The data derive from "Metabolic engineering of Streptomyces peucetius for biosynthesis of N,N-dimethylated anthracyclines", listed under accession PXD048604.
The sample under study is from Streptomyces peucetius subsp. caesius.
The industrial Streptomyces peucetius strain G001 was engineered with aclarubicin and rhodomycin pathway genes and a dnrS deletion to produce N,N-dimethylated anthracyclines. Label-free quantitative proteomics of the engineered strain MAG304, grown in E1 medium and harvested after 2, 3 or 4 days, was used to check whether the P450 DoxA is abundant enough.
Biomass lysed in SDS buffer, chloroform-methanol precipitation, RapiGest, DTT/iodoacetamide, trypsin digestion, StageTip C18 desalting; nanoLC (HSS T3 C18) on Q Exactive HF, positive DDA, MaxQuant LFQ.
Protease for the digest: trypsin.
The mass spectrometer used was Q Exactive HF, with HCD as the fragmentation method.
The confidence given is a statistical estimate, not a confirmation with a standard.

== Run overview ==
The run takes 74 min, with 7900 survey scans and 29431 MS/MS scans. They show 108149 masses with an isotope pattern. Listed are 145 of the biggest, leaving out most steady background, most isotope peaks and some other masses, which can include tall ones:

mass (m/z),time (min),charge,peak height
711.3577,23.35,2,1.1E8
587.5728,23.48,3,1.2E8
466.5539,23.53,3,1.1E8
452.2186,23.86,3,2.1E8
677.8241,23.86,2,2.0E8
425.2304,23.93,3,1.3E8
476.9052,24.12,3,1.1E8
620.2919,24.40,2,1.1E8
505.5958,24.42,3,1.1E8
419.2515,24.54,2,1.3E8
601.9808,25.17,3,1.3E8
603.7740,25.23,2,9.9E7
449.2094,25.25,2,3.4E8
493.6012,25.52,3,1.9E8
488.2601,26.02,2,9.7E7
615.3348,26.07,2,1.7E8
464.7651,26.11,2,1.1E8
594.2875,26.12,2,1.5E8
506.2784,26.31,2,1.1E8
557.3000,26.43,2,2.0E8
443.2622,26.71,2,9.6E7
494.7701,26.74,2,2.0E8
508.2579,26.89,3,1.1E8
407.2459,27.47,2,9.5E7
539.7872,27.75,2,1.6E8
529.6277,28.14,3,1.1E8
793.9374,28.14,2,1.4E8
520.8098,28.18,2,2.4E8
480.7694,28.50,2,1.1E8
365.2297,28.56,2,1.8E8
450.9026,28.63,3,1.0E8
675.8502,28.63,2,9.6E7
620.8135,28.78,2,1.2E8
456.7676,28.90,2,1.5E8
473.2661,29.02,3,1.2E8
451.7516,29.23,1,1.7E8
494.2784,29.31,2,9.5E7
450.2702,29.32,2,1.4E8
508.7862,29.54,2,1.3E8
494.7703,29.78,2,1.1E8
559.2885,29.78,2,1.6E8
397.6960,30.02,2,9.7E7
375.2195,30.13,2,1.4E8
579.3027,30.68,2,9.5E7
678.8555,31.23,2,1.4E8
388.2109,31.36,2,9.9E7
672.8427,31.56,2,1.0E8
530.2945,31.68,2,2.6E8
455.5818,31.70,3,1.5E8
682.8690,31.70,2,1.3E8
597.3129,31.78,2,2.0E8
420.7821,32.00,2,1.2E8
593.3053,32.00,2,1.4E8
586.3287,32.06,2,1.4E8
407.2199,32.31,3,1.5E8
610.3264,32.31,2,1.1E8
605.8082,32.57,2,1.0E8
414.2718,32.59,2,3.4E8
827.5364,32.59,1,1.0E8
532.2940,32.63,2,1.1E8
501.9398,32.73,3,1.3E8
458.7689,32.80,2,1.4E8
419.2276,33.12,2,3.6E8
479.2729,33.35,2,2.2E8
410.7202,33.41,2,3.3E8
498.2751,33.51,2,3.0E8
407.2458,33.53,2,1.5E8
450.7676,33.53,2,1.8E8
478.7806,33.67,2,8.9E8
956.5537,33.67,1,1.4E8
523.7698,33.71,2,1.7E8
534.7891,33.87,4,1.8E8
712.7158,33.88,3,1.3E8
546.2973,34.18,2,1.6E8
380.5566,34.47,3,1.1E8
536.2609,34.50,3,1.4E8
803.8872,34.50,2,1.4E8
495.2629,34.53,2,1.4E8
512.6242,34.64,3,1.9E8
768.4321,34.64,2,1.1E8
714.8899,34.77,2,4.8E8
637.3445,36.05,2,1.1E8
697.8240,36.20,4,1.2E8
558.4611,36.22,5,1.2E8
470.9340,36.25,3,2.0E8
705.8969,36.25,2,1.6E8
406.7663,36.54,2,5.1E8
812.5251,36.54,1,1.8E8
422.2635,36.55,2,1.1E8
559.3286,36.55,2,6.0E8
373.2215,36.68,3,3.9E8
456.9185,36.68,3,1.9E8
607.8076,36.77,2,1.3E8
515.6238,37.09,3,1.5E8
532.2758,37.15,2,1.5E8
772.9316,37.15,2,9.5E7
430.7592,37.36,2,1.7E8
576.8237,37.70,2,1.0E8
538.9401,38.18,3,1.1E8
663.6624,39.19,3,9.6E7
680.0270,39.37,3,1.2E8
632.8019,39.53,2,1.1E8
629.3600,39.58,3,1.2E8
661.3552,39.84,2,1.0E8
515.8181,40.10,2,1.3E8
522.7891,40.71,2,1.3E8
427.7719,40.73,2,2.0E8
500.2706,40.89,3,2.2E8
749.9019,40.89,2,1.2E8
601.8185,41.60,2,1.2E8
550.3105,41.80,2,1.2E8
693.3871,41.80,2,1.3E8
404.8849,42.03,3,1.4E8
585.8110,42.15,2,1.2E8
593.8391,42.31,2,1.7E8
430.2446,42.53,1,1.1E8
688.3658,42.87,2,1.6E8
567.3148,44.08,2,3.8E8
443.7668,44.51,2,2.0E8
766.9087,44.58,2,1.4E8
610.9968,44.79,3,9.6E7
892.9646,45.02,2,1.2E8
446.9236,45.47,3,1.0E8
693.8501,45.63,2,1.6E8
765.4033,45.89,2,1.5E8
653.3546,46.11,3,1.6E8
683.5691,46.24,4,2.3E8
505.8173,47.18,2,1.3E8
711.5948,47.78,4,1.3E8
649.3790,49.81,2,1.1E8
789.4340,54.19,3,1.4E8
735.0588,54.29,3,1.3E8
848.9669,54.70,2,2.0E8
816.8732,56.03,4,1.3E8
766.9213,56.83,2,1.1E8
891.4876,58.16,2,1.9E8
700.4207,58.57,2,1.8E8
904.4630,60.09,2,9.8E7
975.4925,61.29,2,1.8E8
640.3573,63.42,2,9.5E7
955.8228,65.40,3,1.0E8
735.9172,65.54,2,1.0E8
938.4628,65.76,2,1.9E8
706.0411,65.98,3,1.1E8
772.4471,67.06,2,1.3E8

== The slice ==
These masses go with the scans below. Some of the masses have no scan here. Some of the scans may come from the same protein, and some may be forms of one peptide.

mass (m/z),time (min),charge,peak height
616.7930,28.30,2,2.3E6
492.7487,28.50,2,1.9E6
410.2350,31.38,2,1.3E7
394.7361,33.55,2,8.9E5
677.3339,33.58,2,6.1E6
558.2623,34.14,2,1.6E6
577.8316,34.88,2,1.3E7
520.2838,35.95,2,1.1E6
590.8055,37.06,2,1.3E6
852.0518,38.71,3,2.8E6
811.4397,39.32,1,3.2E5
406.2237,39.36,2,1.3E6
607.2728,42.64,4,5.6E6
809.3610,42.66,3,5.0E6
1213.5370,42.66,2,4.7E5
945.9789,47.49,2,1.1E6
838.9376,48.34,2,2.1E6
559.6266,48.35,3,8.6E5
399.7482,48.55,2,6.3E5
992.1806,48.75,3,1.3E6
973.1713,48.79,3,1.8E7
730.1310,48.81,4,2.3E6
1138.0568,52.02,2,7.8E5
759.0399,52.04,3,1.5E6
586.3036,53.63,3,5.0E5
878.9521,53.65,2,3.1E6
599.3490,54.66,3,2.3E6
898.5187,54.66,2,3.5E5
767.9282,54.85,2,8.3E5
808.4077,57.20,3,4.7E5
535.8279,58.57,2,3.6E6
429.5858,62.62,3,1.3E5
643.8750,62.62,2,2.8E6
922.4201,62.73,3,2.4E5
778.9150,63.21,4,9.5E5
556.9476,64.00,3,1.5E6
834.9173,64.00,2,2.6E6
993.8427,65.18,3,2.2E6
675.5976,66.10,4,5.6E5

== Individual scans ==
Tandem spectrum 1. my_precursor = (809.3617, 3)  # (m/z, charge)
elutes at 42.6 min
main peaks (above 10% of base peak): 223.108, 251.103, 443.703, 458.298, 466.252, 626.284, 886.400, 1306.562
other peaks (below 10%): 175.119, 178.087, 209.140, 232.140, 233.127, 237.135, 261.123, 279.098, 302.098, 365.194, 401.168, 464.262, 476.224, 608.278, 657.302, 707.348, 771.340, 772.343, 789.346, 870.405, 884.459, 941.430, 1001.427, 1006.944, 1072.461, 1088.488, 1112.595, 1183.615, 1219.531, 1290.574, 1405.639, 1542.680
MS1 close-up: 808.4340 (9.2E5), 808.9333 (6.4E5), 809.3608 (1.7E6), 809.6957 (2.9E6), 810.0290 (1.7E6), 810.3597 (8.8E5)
Candidates, best first:
- SYYDQGAVHVSFADPYC[Carbamidomethyl]PHGR - confident
Explained peaks: 175.12 is y1, 209.14 is internal VH-CO, 223.11 is a2, 232.14 is y2, 233.13 is internal PY-CO, 237.14 is internal VH, 251.10 is b2, 261.12 is internal PY, 279.10 is internal YD, 365.19 is internal GAVH, 443.70 is y7^2, 466.25 is y4, 626.28 is y5, 789.35 is y6, 886.40 is y7, 1001.43 is y8, 1072.46 is y9, 1088.49 is y19^2, 1219.53 is y10, 1306.56 is y11, 1405.64 is y12, 1542.68 is y13

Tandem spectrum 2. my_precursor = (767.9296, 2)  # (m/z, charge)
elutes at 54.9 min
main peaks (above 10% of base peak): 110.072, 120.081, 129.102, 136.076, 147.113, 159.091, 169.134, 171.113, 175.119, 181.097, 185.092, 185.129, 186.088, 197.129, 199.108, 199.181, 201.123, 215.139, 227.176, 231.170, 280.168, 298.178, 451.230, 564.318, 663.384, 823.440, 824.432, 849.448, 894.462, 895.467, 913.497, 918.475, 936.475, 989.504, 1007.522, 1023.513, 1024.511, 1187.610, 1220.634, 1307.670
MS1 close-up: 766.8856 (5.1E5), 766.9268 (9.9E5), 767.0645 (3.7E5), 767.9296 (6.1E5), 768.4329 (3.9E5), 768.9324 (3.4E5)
Candidates, best first:
- ELAHIVADSAPTVVL - confident
Explained peaks: 110.07 is H immonium, 215.14 is a2, 231.17 is y2, 280.17 is internal PTV-H2O, 298.18 is internal PTV, 451.23 is b4, 564.32 is b5, 663.38 is b6, 849.45 is b8, 918.48 is b9-H2O, 936.48 is b9, 989.50 is b10-H2O, 1007.52 is b10, 1187.61 is b12-H2O

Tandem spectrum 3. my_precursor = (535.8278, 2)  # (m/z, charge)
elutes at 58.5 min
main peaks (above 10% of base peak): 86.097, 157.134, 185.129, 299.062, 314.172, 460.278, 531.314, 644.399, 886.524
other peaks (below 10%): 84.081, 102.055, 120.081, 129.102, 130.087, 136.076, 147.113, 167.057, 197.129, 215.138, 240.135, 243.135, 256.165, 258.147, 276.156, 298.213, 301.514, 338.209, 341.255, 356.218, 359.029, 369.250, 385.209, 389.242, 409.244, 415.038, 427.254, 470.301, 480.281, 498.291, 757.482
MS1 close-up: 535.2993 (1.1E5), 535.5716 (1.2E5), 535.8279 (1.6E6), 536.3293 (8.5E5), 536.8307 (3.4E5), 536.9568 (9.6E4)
Candidates, best first:
- AIEILAALEK - confident
Explained peaks: 84.08 is K-NH3 immonium, 86.10 is L/I immonium, 102.06 is E immonium, 129.10 is y1-H2O, 130.09 is y1-NH3, 147.11 is y1, 157.13 is a2, 185.13 is b2, 215.14 is internal IE-CO, 243.14 is internal IE, 256.17 is internal LAA, 258.15 is y2-H2O, 276.16 is y2, 298.21 is internal ILA, 314.17 is b3, 338.21 is internal IEI-H2O, 356.22 is internal IEI, 369.25 is internal ILAA, 385.21 is internal AALE, 389.24 is y3, 409.24 is b4-H2O, 427.25 is b4, 460.28 is y4, 531.31 is y5, 644.40 is y6, 757.48 is y7, 886.52 is y8

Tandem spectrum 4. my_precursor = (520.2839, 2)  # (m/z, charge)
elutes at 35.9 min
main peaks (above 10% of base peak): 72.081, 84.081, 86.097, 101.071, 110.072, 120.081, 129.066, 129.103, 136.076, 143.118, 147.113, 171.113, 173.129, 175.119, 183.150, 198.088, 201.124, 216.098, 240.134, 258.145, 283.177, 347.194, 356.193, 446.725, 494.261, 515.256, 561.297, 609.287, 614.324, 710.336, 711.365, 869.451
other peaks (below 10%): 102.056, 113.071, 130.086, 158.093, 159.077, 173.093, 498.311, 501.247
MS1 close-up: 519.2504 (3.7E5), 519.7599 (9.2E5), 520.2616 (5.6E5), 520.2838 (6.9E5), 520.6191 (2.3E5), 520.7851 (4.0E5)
Candidates, best first:
- AVSAPLYYR - confident
Explained peaks: 72.08 is V immonium, 86.10 is L/I immonium, 136.08 is Y immonium, 143.12 is a2, 158.09 is y1-NH3, 159.08 is internal SA, 171.11 is b2, 175.12 is y1, 240.13 is b3-H2O, 258.15 is b3, 356.19 is y5^2, 501.25 is y3, 614.32 is y4, 869.45 is y7
Looks chimeric with: GASLTDFAEK, 2+, precursor 519.76. Ions: 129.07 is b2, 147.11 is y1, 216.10 is b3, 347.19 is y3, 494.26 is y4, 609.29 is y5, 710.34 is y6

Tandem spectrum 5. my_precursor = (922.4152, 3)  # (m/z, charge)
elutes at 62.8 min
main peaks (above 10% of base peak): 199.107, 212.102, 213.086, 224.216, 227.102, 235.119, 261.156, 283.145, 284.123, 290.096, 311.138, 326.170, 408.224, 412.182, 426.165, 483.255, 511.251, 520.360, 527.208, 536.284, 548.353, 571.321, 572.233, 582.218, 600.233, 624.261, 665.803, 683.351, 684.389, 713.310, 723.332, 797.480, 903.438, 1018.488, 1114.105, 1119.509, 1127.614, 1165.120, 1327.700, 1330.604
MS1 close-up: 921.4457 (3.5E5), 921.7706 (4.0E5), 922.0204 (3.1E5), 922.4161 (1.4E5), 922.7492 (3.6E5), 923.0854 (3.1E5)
Candidates, best first:
- SSDYFIPDPEGQVPNTDGYFGAFGGK - probable
Explained peaks: 261.16 is y3, 284.12 is internal PEG, 290.10 is b3, 326.17 is internal IPD, 408.22 is y4, 412.18 is internal PEGQ, 426.17 is internal DYF, 511.25 is internal PEGQV, 536.28 is y6, 572.23 is a5, 582.22 is b5-H2O, 600.23 is b5, 624.26 is internal PDPEGQ, 665.80 is y13^2, 683.35 is y7, 713.31 is b6, 903.44 is y9, 1119.51 is y11, 1330.60 is y13

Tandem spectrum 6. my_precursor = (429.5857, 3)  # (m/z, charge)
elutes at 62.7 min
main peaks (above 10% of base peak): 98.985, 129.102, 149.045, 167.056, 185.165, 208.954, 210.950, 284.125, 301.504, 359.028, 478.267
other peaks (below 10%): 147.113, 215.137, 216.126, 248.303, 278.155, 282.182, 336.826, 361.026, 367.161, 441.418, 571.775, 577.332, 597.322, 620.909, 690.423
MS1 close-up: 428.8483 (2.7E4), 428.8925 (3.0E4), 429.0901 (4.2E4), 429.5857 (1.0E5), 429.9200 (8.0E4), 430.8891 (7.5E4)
Candidates, best first:
- LPADTVLVSLMK - probable
Explained peaks: 129.10 is y1-H2O, 147.11 is y1, 278.16 is y2, 282.18 is b3, 478.27 is y4, 577.33 is y5, 597.32 is b6, 690.42 is y6

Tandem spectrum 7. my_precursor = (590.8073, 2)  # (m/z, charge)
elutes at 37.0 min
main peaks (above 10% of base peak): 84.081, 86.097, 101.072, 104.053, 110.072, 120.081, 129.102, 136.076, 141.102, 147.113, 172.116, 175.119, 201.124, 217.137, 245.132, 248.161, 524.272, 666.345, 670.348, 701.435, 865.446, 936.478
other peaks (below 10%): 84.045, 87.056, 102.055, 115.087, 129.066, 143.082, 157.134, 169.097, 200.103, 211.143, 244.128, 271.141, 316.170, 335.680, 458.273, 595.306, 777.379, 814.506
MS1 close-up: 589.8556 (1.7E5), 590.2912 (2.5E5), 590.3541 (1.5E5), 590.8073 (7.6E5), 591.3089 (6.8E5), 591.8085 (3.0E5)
Candidates, best first:
- MIAAQAAFETK - confident
Explained peaks: 84.05 is E-H2O immonium, 84.08 is K-NH3 immonium, 86.10 is L/I immonium, 101.07 is Q immonium, 102.06 is E immonium, 104.05 is M immonium, 115.09 is internal AA-CO, 120.08 is F immonium, 129.10 is y1-H2O, 143.08 is internal AA, 147.11 is y1, 200.10 is internal AQ, 217.14 is a2, 245.13 is b2, 248.16 is y2, 271.14 is internal AAQ, 316.17 is b3, 524.27 is y4, 595.31 is y5, 666.35 is y6, 777.38 is y7-NH3, 865.45 is y8, 936.48 is y9

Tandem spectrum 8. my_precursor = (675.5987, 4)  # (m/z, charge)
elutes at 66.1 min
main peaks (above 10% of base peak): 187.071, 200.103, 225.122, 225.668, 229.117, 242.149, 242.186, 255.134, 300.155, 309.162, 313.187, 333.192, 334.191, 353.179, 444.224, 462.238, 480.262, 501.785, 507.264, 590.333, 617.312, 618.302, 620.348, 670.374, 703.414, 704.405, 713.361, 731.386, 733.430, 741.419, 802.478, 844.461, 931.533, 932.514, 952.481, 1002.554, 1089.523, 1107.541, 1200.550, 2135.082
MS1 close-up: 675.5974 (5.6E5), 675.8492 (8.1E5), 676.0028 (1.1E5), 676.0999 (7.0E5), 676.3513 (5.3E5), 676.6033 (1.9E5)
Candidates, best first:
- DALQAAVQHIIDDGSYAEVLKEWK - probable
Explained peaks: 187.07 is b2, 200.10 is internal QA, 229.12 is internal ID, 242.15 is internal LQ, 242.19 is internal LK, 300.16 is b3, 313.19 is internal ALQ, 333.19 is y2, 444.22 is y3-H2O, 462.24 is y3, 501.79 is y8^2, 590.33 is y4, 703.41 is y5, 802.48 is y6, 931.53 is y7, 1002.55 is y8

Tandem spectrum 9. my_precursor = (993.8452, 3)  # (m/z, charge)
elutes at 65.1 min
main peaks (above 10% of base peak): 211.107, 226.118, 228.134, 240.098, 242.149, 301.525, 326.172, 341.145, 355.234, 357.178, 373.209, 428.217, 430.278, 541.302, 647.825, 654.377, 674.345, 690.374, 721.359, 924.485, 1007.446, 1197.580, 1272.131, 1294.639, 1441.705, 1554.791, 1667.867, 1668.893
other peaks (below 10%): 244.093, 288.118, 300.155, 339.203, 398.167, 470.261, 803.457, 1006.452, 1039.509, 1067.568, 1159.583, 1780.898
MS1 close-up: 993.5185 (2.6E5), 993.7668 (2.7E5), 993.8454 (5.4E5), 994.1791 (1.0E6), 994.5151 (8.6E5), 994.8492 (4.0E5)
Candidates, best first:
- NLEQTGEIADGALLIFPSADHIEDAALR - probable
Explained peaks: 211.11 is b2-NH3, 228.13 is b2, 242.15 is internal GAL, 244.09 is internal ADG, 288.12 is internal TGE, 300.16 is internal GEI, 355.23 is internal GALL, 357.18 is b3, 430.28 is y4, 647.83 is y12^2, 674.35 is y6, 721.36 is y13^2, 924.49 is y8, 1039.51 is y9, 1197.58 is y11, 1294.64 is y12, 1441.71 is y13, 1554.79 is y14, 1667.87 is y15

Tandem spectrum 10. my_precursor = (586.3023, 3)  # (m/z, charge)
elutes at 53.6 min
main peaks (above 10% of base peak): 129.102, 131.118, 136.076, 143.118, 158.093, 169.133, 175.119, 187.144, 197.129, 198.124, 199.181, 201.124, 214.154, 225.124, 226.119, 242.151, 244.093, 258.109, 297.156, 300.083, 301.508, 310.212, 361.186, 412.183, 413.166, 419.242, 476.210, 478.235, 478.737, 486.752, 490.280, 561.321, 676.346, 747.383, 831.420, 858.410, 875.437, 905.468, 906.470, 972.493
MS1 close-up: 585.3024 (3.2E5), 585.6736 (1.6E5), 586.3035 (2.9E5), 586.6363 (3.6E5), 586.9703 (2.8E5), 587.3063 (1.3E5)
Candidates, best first:
- LQLDDSLPQADAALMR - confident
Explained peaks: 158.09 is y1-NH3, 175.12 is y1, 198.12 is internal PQ-CO, 201.12 is internal SL, 214.15 is a2, 225.12 is b2-NH3, 226.12 is internal PQ, 242.15 is b2, 258.11 is internal ADA, 297.16 is internal PQA, 412.18 is internal PQAD, 419.24 is y3, 478.24 is y9-NH3^2, 478.74 is y9-NH3^2 iso1, 486.75 is y9^2, 490.28 is y4, 561.32 is y5, 676.35 is y6, 747.38 is y7, 858.41 is y8-NH3, 875.44 is y8, 972.49 is y9

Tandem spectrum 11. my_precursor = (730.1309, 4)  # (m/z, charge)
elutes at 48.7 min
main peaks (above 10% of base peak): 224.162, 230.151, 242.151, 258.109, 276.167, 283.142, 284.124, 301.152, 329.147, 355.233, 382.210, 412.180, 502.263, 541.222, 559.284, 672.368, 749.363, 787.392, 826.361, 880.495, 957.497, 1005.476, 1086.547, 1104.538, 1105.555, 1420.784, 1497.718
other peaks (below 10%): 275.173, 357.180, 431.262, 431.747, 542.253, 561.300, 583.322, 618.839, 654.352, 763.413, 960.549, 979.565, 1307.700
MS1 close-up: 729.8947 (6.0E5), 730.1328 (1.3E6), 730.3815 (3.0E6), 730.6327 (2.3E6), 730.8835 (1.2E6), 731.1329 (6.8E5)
Candidates, best first:
- TKAPANPTVVAADAIPADQEGLDIGPETR - confident
Explained peaks: 230.15 is b2, 242.15 is internal VAA, 258.11 is internal QE, 276.17 is y2, 283.14 is internal PAN, 284.12 is internal PAD, 329.15 is internal AADA, 357.18 is internal VAAD, 382.21 is b8-H2O^2, 412.18 is internal PADQ, 431.75 is b9-H2O^2, 502.26 is y4, 541.22 is internal PADQE, 542.25 is y5-NH3, 559.28 is y5, 583.32 is b6, 618.84 is b13^2, 654.35 is b14^2, 672.37 is y6, 749.36 is y14^2, 763.41 is b8-H2O, 787.39 is y7, 880.50 is b9, 957.50 is y9, 979.57 is b10, 1086.55 is y10, 1307.70 is b14, 1420.78 is b15, 1497.72 is y14

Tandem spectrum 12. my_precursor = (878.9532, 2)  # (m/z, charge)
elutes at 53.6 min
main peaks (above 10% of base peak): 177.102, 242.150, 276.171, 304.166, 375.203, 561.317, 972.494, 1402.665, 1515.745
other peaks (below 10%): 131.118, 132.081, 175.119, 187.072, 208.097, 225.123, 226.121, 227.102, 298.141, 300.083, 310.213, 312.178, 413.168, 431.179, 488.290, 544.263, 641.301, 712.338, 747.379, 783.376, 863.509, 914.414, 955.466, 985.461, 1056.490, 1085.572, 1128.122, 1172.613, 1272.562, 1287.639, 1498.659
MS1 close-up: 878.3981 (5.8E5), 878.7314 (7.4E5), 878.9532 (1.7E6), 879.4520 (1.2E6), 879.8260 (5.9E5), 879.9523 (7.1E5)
The same neutral mass as scan 10, in a different charge state and at about the same time. Shared peaks include that scan's b2, y1, y5, y7 and y9.
Candidates, best first:
- LQLDDSLPQADAALMR - confident
Explained peaks: 175.12 is y1, 187.07 is internal AD, 225.12 is b2-NH3, 226.12 is internal PQ, 242.15 is b2, 431.18 is internal LDDS, 561.32 is y5, 747.38 is y7, 955.47 is y9-NH3, 972.49 is y9, 1085.57 is y10, 1172.61 is y11, 1287.64 is y12, 1402.67 is y13, 1515.75 is y14

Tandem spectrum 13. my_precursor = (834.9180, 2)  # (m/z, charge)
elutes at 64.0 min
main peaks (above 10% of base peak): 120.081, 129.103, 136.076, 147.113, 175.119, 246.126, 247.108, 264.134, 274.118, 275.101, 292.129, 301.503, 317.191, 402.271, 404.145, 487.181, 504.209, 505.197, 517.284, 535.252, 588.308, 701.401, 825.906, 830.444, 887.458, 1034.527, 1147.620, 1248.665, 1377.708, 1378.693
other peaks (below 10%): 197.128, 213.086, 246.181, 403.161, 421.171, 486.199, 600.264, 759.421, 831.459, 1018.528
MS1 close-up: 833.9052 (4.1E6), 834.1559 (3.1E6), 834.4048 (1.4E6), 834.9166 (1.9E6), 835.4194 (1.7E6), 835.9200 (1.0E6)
Candidates, best first:
- QYETLFGELAAEAAR - confident
Explained peaks: 120.08 is F immonium, 136.08 is Y immonium, 175.12 is y1, 264.13 is a2, 274.12 is b2-H2O, 275.10 is b2-NH3, 292.13 is b2, 317.19 is y3, 403.16 is b3-H2O, 404.15 is b3-NH3, 421.17 is b3, 504.21 is b4-H2O, 505.20 is b4-NH3, 588.31 is y6, 701.40 is y7, 825.91 is precursor-H2O^2, 830.44 is y8, 887.46 is y9, 1034.53 is y10, 1147.62 is y11, 1248.67 is y12, 1377.71 is y13

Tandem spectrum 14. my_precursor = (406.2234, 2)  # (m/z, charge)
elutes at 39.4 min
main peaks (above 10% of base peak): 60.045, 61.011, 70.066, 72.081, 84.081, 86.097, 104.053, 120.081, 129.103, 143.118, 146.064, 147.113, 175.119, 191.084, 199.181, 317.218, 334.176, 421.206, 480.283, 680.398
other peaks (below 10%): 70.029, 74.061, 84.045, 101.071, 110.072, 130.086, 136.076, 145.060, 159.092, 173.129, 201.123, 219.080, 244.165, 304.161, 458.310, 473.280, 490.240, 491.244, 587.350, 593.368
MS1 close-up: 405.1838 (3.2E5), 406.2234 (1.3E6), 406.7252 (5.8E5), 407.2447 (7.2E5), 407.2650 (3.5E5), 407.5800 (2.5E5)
Candidates, best first:
- MSLYGIK - confident
Explained peaks: 60.05 is S immonium, 84.08 is K-NH3 immonium, 86.10 is L/I immonium, 104.05 is M immonium, 129.10 is y1-H2O, 130.09 is y1-NH3, 136.08 is Y immonium, 147.11 is y1, 173.13 is internal SL-CO, 191.08 is a2, 201.12 is internal SL, 219.08 is b2, 317.22 is y3, 334.18 is internal LYG, 421.21 is internal SLYG, 480.28 is y4, 593.37 is y5, 680.40 is y6

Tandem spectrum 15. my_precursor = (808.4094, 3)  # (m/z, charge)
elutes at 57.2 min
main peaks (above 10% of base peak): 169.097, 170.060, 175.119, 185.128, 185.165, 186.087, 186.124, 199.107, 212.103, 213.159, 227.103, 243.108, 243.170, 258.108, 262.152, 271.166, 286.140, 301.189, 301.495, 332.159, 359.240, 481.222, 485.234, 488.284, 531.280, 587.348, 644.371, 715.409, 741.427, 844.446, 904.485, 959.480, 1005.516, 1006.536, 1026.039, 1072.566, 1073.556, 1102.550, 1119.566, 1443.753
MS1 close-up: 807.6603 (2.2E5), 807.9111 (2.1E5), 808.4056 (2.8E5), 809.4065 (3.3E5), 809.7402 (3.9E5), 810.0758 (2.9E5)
Candidates, best first:
- MDQTTGVSAAEVLNTYPAGELVR at M+1 - probable
Explained peaks: 175.12 is y1, 258.11 is internal AGE, 332.16 is internal YPA, 644.37 is y6, 741.43 is y7, 904.49 is y8, 1005.52 is y9, 1102.55 is y10-NH3, 1119.57 is y10, 1443.75 is y13-NH3

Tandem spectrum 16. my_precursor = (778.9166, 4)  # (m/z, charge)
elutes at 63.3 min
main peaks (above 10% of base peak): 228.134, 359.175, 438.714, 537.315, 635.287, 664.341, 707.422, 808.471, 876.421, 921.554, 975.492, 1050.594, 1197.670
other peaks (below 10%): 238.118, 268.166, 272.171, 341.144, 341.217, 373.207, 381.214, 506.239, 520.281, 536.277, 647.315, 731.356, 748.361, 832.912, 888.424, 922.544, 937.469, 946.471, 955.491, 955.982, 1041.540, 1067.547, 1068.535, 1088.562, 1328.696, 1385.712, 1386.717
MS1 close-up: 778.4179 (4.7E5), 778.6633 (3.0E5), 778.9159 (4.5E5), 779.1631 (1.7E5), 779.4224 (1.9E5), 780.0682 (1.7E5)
Candidates, best first:
- QVLGPC[Carbamidomethyl]AVGGLRPEYGPGTLLVPDQFVDR at M+2 - probable
Explained peaks: 228.13 is b2, 268.17 is internal LGP, 341.14 is internal PDQ, 341.22 is b3, 381.21 is b4-NH3, 438.71 is y7^2, 536.28 is y4, 647.32 is y5-NH3, 664.34 is y5, 876.42 is y7, 946.47 is b19-H2O^2, 955.49 is b19^2, 975.49 is y8, 1088.56 is y9, 1385.71 is y26^2

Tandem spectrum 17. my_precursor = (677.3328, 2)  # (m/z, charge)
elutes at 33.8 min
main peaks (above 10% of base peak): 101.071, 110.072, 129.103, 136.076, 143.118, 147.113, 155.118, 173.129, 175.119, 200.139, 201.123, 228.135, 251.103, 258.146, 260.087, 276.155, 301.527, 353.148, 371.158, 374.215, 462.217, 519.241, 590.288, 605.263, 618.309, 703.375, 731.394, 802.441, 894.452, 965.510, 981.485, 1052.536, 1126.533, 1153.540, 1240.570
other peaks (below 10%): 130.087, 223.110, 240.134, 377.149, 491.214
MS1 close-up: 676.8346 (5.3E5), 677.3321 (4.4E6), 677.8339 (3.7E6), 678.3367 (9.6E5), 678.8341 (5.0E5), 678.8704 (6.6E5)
Candidates, best first:
- LSGDSYLVGGEEK - confident
Explained peaks: 129.10 is y1-H2O, 130.09 is y1-NH3, 136.08 is Y immonium, 147.11 is y1, 173.13 is a2, 201.12 is b2, 223.11 is internal SY-CO, 240.13 is b3-H2O, 251.10 is internal SY, 258.15 is b3, 260.09 is internal SGD, 276.16 is y2, 462.22 is y4, 519.24 is y5, 618.31 is y6, 731.39 is y7, 894.45 is y8, 981.49 is y9, 1153.54 is y11, 1240.57 is y12

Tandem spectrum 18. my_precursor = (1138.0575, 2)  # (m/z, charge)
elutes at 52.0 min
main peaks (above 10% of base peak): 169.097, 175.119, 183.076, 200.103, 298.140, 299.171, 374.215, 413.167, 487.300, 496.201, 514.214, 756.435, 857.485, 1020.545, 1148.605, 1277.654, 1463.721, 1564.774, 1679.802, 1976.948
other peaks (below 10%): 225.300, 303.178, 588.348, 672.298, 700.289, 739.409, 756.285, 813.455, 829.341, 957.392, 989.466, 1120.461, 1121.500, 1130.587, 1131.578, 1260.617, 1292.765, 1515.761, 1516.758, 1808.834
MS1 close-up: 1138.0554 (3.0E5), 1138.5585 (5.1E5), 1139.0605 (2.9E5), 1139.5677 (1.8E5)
Candidates, best first:
- AQVPAEDTWEQYTPATLAQR - confident
Explained peaks: 169.10 is internal PA, 175.12 is y1, 183.08 is b2-NH3, 200.10 is b2, 298.14 is internal PAE, 299.17 is b3, 303.18 is y2, 374.22 is y3, 413.17 is internal PAED, 487.30 is y4, 514.21 is internal PAEDT, 588.35 is y5, 700.29 is internal PAEDTW, 739.41 is y7-NH3, 756.44 is y7, 857.49 is y8, 1020.55 is y9, 1130.59 is y10-H2O, 1131.58 is y10-NH3, 1148.61 is y10, 1260.62 is y11-NH3, 1277.65 is y11, 1463.72 is y12, 1564.77 is y13, 1679.80 is y14, 1808.83 is y15, 1976.95 is y17

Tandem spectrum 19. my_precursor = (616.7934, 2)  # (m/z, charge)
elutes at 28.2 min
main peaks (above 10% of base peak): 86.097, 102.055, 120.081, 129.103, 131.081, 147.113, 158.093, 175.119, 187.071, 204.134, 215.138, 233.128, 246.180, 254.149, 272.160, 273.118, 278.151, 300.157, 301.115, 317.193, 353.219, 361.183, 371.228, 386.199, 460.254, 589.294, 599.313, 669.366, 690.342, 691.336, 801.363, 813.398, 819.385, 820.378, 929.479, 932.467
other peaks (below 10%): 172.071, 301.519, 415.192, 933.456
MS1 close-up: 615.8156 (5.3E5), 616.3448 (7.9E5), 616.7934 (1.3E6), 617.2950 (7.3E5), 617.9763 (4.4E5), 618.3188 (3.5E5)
Candidates, best first:
- GGGELETEVADR - confident
Explained peaks: 86.10 is L/I immonium, 102.06 is E immonium, 158.09 is y1-NH3, 172.07 is b3, 175.12 is y1, 187.07 is internal GE, 273.12 is y2-NH3, 300.16 is internal GEL, 301.12 is b4, 361.18 is y3, 460.25 is y4, 589.29 is y5, 690.34 is y6, 819.39 is y7, 932.47 is y8

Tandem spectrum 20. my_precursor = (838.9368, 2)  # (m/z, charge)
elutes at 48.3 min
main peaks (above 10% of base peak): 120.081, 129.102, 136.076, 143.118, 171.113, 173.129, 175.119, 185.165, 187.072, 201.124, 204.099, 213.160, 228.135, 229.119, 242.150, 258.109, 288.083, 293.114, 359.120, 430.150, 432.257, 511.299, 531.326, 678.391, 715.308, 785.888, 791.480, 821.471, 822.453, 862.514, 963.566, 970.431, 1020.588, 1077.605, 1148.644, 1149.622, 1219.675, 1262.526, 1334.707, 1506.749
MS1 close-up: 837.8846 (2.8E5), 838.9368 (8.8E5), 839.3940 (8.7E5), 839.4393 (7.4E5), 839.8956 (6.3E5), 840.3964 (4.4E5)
Candidates, best first:
- AVGDDAAGGTALFVGTVR - confident
Explained peaks: 120.08 is F immonium, 143.12 is a2, 171.11 is b2, 173.13 is internal TV-CO, 175.12 is y1, 187.07 is internal DA, 201.12 is internal TV, 228.14 is b3, 258.11 is internal DAA, 288.08 is internal GDD, 359.12 is internal GDDA, 432.26 is y4, 531.33 is y5, 678.39 is y6, 791.48 is y7, 862.51 is y8, 963.57 is y9, 1020.59 is y10, 1077.61 is y11, 1148.64 is y12, 1219.68 is y13, 1334.71 is y14, 1506.75 is y16

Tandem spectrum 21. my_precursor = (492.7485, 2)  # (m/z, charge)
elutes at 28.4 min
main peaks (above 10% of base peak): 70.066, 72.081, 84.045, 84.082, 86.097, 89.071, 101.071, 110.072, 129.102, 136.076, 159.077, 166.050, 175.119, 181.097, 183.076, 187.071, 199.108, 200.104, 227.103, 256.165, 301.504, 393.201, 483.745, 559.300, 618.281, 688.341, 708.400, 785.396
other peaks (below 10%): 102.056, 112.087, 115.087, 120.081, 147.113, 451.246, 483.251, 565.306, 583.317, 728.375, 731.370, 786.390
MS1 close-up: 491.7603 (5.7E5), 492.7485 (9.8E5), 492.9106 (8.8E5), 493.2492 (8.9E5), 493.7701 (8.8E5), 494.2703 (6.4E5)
Candidates, best first:
- AQPEWTPR - confident
Explained peaks: 70.07 is P immonium, 84.05 is E-H2O immonium, 101.07 is Q immonium, 102.06 is E immonium, 112.09 is R-NH3 immonium, 175.12 is y1, 183.08 is b2-NH3, 200.10 is b2, 393.20 is y6^2, 483.75 is precursor-H2O^2, 559.30 is y4, 688.34 is y5, 785.40 is y6

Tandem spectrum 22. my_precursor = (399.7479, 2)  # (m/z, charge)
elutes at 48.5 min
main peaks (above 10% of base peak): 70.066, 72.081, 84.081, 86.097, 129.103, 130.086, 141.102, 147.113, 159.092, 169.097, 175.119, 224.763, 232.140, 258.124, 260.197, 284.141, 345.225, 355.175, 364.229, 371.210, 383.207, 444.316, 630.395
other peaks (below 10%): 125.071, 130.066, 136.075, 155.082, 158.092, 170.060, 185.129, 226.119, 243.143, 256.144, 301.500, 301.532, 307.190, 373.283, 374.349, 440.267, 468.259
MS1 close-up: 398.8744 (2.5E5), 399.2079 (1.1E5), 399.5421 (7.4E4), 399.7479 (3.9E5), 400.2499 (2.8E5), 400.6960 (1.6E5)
Candidates, best first:
- APWALLK - confident
Explained peaks: 70.07 is P immonium, 84.08 is K-NH3 immonium, 86.10 is L/I immonium, 129.10 is y1-H2O, 130.09 is y1-NH3, 141.10 is a2, 147.11 is y1, 159.09 is W immonium, 169.10 is b2, 185.13 is internal AL, 256.14 is internal PW-CO, 258.12 is internal WA, 260.20 is y2, 284.14 is internal PW, 307.19 is y5-NH3^2, 355.18 is b3, 364.23 is y6^2, 371.21 is internal WAL, 373.28 is y3, 444.32 is y4, 468.26 is internal PWAL, 630.40 is y5

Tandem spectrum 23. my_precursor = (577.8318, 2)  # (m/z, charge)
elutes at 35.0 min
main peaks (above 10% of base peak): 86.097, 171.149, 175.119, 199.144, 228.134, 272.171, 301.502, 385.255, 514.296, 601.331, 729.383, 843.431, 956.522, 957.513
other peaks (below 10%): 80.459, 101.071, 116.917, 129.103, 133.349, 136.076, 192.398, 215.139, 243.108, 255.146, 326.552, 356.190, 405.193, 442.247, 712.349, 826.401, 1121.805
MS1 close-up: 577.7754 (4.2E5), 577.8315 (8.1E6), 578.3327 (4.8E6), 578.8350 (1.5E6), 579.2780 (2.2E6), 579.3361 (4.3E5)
Candidates, best first:
- VVINQSELPR - confident
Explained peaks: 86.10 is L/I immonium, 101.07 is Q immonium, 171.15 is a2, 175.12 is y1, 199.14 is b2, 228.13 is internal IN, 243.11 is internal NQ, 255.15 is y2-NH3, 272.17 is y2, 356.19 is y6-H2O^2, 385.26 is y3, 514.30 is y4, 601.33 is y5, 729.38 is y6, 826.40 is y7-NH3, 843.43 is y7, 956.52 is y8

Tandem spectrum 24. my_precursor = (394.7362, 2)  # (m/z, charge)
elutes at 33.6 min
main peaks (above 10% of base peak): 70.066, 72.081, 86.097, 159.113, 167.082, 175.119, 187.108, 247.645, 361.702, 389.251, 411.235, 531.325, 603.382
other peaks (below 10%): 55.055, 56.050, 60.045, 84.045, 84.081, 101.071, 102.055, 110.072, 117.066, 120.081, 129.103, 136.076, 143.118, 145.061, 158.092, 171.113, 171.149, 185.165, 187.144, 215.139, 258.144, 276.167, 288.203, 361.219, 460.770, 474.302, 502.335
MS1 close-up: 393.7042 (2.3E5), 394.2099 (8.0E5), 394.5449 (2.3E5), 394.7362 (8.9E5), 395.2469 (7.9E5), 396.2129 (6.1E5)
Candidates, best first:
- SGLGLSVR - likely
Explained peaks: 60.05 is a1, 72.08 is V immonium, 86.10 is L/I immonium, 117.07 is a2, 143.12 is internal GL-CO, 145.06 is b2, 158.09 is y1-NH3, 159.11 is internal SV-CO, 171.11 is internal GL, 175.12 is y1, 187.11 is internal SV, 258.14 is b3, 361.22 is y3, 474.30 is y4, 531.33 is y5

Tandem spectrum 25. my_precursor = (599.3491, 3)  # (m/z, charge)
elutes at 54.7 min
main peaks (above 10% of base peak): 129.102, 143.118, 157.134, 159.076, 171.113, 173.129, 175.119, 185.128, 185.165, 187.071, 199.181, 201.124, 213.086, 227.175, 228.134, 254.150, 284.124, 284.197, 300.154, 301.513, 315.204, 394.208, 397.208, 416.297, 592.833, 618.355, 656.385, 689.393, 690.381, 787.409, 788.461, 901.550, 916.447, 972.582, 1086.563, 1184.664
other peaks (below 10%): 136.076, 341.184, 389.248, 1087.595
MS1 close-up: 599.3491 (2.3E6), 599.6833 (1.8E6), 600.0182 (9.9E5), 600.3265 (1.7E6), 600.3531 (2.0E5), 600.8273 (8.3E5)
Candidates, best first:
- LLASLNPDAIVASDLKR - confident
Explained peaks: 143.12 is internal VA-CO, 157.13 is internal LA-CO, 159.08 is internal AS, 171.11 is internal VA, 173.13 is internal SL-CO, 175.12 is y1, 185.13 is internal LA, 187.07 is internal DA, 199.18 is a2, 201.12 is internal SL, 213.09 is internal PD, 227.18 is b2, 228.13 is internal LN, 284.12 is internal PDA, 284.20 is internal AIV, 300.15 is internal DAI, 397.21 is internal PDAI, 416.30 is y3, 592.83 is y11^2, 618.36 is y5, 689.39 is y6, 788.46 is y7, 901.55 is y8, 972.58 is y9, 1184.66 is y11

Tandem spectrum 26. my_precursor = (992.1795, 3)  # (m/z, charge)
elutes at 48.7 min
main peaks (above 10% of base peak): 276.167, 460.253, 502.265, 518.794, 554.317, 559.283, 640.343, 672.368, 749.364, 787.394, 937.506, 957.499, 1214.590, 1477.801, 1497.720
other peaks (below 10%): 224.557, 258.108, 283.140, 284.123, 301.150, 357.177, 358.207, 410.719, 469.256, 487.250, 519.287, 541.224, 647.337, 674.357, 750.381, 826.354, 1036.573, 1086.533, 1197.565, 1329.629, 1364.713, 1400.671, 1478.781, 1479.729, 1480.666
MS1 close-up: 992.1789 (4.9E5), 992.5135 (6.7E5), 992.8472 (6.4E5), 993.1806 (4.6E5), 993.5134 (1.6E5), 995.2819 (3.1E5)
Candidates, best first:
- [Carbamidomethyl]-TKAPANPTVVAADAIPADQEGLDIGPETR - possible
- TK[Carbamidomethyl]APANPTVVAADAIPADQEGLDIGPETR - unlikely
Too few site-determining ions to place the modification firmly.
Explained peaks (best match): 258.11 is internal QE, 276.17 is y2, 283.14 is internal PAN, 284.12 is internal PAD, 357.18 is internal VAAD, 358.21 is b3, 410.72 is b8-H2O^2, 460.25 is b9-H2O^2, 469.26 is b9^2, 502.27 is y4, 518.79 is b10^2, 541.22 is internal PADQE, 554.32 is b11^2, 559.28 is y5, 640.34 is b6, 647.34 is b13^2, 672.37 is y6, 674.36 is b14-NH3^2, 749.36 is y14^2, 787.39 is y7, 937.51 is b9, 957.50 is y9, 1036.57 is b10, 1086.53 is y10, 1197.57 is y11-NH3, 1214.59 is y11, 1329.63 is y12, 1364.71 is b14, 1400.67 is y13, 1477.80 is b15, 1479.73 is y14-H2O, 1480.67 is y14-NH3, 1497.72 is y14

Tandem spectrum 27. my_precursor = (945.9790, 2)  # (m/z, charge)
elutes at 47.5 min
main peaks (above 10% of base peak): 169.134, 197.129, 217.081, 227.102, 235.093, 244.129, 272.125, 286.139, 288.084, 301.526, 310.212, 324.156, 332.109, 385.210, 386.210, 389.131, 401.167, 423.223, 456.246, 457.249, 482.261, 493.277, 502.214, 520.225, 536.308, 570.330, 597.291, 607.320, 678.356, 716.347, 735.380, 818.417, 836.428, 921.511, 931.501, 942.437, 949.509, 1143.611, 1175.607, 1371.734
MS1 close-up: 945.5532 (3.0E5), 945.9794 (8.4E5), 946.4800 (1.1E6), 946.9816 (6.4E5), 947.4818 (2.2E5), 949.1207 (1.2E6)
Candidates, best first:
- LLEHNAGTLPEPVLGDDT - confident
Explained peaks: 169.13 is internal PV-CO, 197.13 is internal PV, 217.08 is y2-H2O, 227.10 is internal PE, 235.09 is y2, 286.14 is internal LGD, 288.08 is internal GDD, 310.21 is internal PVL, 324.16 is internal PEP, 332.11 is y3-H2O, 385.21 is internal VLGD, 389.13 is y4-H2O, 401.17 is internal LGDD, 423.22 is internal PEPV, 482.26 is internal PVLGD, 493.28 is b4, 502.21 is y5-H2O, 520.23 is y5, 536.31 is internal PEPVL, 597.29 is internal PVLGDD, 607.32 is b5, 678.36 is b6, 716.35 is y7, 735.38 is b7, 818.42 is b8-H2O, 836.43 is b8, 921.51 is a9, 931.50 is b9-H2O, 942.44 is y9, 949.51 is b9, 1175.61 is b11, 1371.73 is b13

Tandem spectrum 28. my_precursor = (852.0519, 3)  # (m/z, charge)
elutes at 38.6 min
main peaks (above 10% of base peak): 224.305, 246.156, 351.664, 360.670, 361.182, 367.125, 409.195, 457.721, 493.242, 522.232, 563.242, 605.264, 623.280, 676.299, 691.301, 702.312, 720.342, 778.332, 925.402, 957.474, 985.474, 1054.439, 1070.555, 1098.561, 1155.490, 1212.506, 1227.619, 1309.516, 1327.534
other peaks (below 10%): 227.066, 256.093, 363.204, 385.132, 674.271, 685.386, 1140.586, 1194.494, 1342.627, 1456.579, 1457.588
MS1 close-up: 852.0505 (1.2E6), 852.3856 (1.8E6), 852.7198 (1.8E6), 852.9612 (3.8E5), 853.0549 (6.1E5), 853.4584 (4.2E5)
Candidates, best first:
- RSYDTPPPALEDGTEFSQSDDAR - confident
Explained peaks: 246.16 is y2, 351.66 is b6-H2O^2, 360.67 is b6^2, 361.18 is y3, 363.20 is internal PPPA, 409.20 is b7^2, 457.72 is b8^2, 493.24 is b9^2, 522.23 is b4, 563.24 is y5, 605.26 is b5-H2O, 623.28 is b5, 674.27 is y6-NH3, 691.30 is y6, 702.31 is b6-H2O, 778.33 is y7, 925.40 is y8, 957.47 is a9, 985.47 is b9, 1054.44 is y9, 1098.56 is b10, 1155.49 is y10, 1194.49 is y11-H2O, 1212.51 is y11, 1309.52 is y12-H2O, 1327.53 is y12, 1342.63 is b12, 1456.58 is y13, 1457.59 is y13 iso1

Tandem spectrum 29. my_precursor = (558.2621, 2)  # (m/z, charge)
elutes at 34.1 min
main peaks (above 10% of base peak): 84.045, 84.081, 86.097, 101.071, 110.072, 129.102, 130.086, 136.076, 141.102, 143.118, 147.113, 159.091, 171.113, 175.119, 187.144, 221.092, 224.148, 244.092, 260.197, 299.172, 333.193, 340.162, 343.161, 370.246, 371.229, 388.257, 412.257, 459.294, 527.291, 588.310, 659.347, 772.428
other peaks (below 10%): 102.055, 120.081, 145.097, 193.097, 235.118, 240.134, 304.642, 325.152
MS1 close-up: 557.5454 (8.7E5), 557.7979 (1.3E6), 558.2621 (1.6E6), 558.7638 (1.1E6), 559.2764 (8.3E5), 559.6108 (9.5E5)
Candidates, best first:
- YGEQYAAWK - probable
Explained peaks: 84.05 is E-H2O immonium, 84.08 is K-NH3 immonium, 101.07 is Q immonium, 102.06 is E immonium, 129.10 is y1-H2O, 130.09 is y1-NH3, 136.08 is Y immonium, 147.11 is y1, 159.09 is W immonium, 193.10 is a2, 221.09 is b2, 333.19 is y2

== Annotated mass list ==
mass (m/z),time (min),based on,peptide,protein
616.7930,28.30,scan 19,GGGELETEVADR,Histidine phosphatase family protein (A0ABY6IL96)
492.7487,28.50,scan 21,AQPEWTPR,TIGR03085 family metal-binding protein (A0ABY6I6I9)
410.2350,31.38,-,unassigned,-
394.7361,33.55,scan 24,SGLGLSVR (uncertain),-
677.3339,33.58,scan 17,LSGDSYLVGGEEK,-
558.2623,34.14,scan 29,YGEQYAAWK,Histidine phosphatase family protein (A0ABY6IL96)
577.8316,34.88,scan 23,VVINQSELPR,Acyl carrier protein (A0ABY6IF62)
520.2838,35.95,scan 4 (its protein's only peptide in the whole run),AVSAPLYYR,TetR/AcrR family transcriptional regulator (A0ABY6IAN2) (rests on one peptide)
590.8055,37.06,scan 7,MIAAQAAFETK,-
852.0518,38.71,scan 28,RSYDTPPPALEDGTEFSQSDDAR,-
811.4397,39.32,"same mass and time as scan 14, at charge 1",MSLYGIK,TIGR03085 family metal-binding protein (A0ABY6I6I9)
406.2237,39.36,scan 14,MSLYGIK,TIGR03085 family metal-binding protein (A0ABY6I6I9)
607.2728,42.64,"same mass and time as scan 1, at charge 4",SYYDQGAVHVSFADPYC[Carbamidomethyl]PHGR,-
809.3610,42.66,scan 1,SYYDQGAVHVSFADPYC[Carbamidomethyl]PHGR,-
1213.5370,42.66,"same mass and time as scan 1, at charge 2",SYYDQGAVHVSFADPYC[Carbamidomethyl]PHGR,-
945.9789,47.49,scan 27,LLEHNAGTLPEPVLGDDT,Histidine phosphatase family protein (A0ABY6IL96)
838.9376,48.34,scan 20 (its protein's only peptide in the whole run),AVGDDAAGGTALFVGTVR,Molybdenum cofactor biosynthesis protein MoaE (A0ABY6IBA7) (rests on one peptide)
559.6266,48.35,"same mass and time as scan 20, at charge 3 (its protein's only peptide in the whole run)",AVGDDAAGGTALFVGTVR,Molybdenum cofactor biosynthesis protein MoaE (A0ABY6IBA7) (rests on one peptide)
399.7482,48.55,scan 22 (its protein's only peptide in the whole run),APWALLK,SGNH/GDSL hydrolase family protein (A0ABY6IHM2) (rests on one peptide)
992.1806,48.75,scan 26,[Carbamidomethyl]-TKAPANPTVVAADAIPADQEGLDIGPETR (only a guess),-
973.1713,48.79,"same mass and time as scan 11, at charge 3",TKAPANPTVVAADAIPADQEGLDIGPETR,-
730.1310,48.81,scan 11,TKAPANPTVVAADAIPADQEGLDIGPETR,-
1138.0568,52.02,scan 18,AQVPAEDTWEQYTPATLAQR,-
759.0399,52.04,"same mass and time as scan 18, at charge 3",AQVPAEDTWEQYTPATLAQR,-
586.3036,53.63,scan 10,LQLDDSLPQADAALMR,-
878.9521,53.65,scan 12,LQLDDSLPQADAALMR,-
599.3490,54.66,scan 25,LLASLNPDAIVASDLKR,Histidine phosphatase family protein (A0ABY6IL96)
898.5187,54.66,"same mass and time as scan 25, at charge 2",LLASLNPDAIVASDLKR,Histidine phosphatase family protein (A0ABY6IL96)
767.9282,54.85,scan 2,ELAHIVADSAPTVVL,-
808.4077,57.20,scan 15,MDQTTGVSAAEVLNTYPAGELVR at M+1,-
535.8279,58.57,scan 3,AIEILAALEK,Acyl carrier protein (A0ABY6IF62)
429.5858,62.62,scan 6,LPADTVLVSLMK,-
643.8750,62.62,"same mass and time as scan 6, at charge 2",LPADTVLVSLMK,-
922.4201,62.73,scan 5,SSDYFIPDPEGQVPNTDGYFGAFGGK,-
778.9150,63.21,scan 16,QVLGPC[Carbamidomethyl]AVGGLRPEYGPGTLLVPDQFVDR at M+2,-
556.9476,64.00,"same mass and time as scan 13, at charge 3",QYETLFGELAAEAAR,-
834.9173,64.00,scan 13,QYETLFGELAAEAAR,-
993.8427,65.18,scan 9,NLEQTGEIADGALLIFPSADHIEDAALR,-
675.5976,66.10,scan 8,DALQAAVQHIIDDGSYAEVLKEWK,-

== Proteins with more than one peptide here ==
- Scans 3 and 23: 2 peptides of Acyl carrier protein (OGH68_27405, A0ABY6IF62). These scans cover residues 45-54 and 58-67 of its 84 residues.
- Scans 14 and 21: 2 peptides of TIGR03085 family metal-binding protein (OGH68_08885, A0ABY6I6I9). These scans cover residues 87-93 and 114-121 of its 210 residues.
- Scans 19, 25, 27 and 29: 4 peptides of Histidine phosphatase family protein (OGH68_11690, A0ABY6IL96). These scans cover residues 55-71, 113-121, 129-140 and 205-222 of its 222 residues.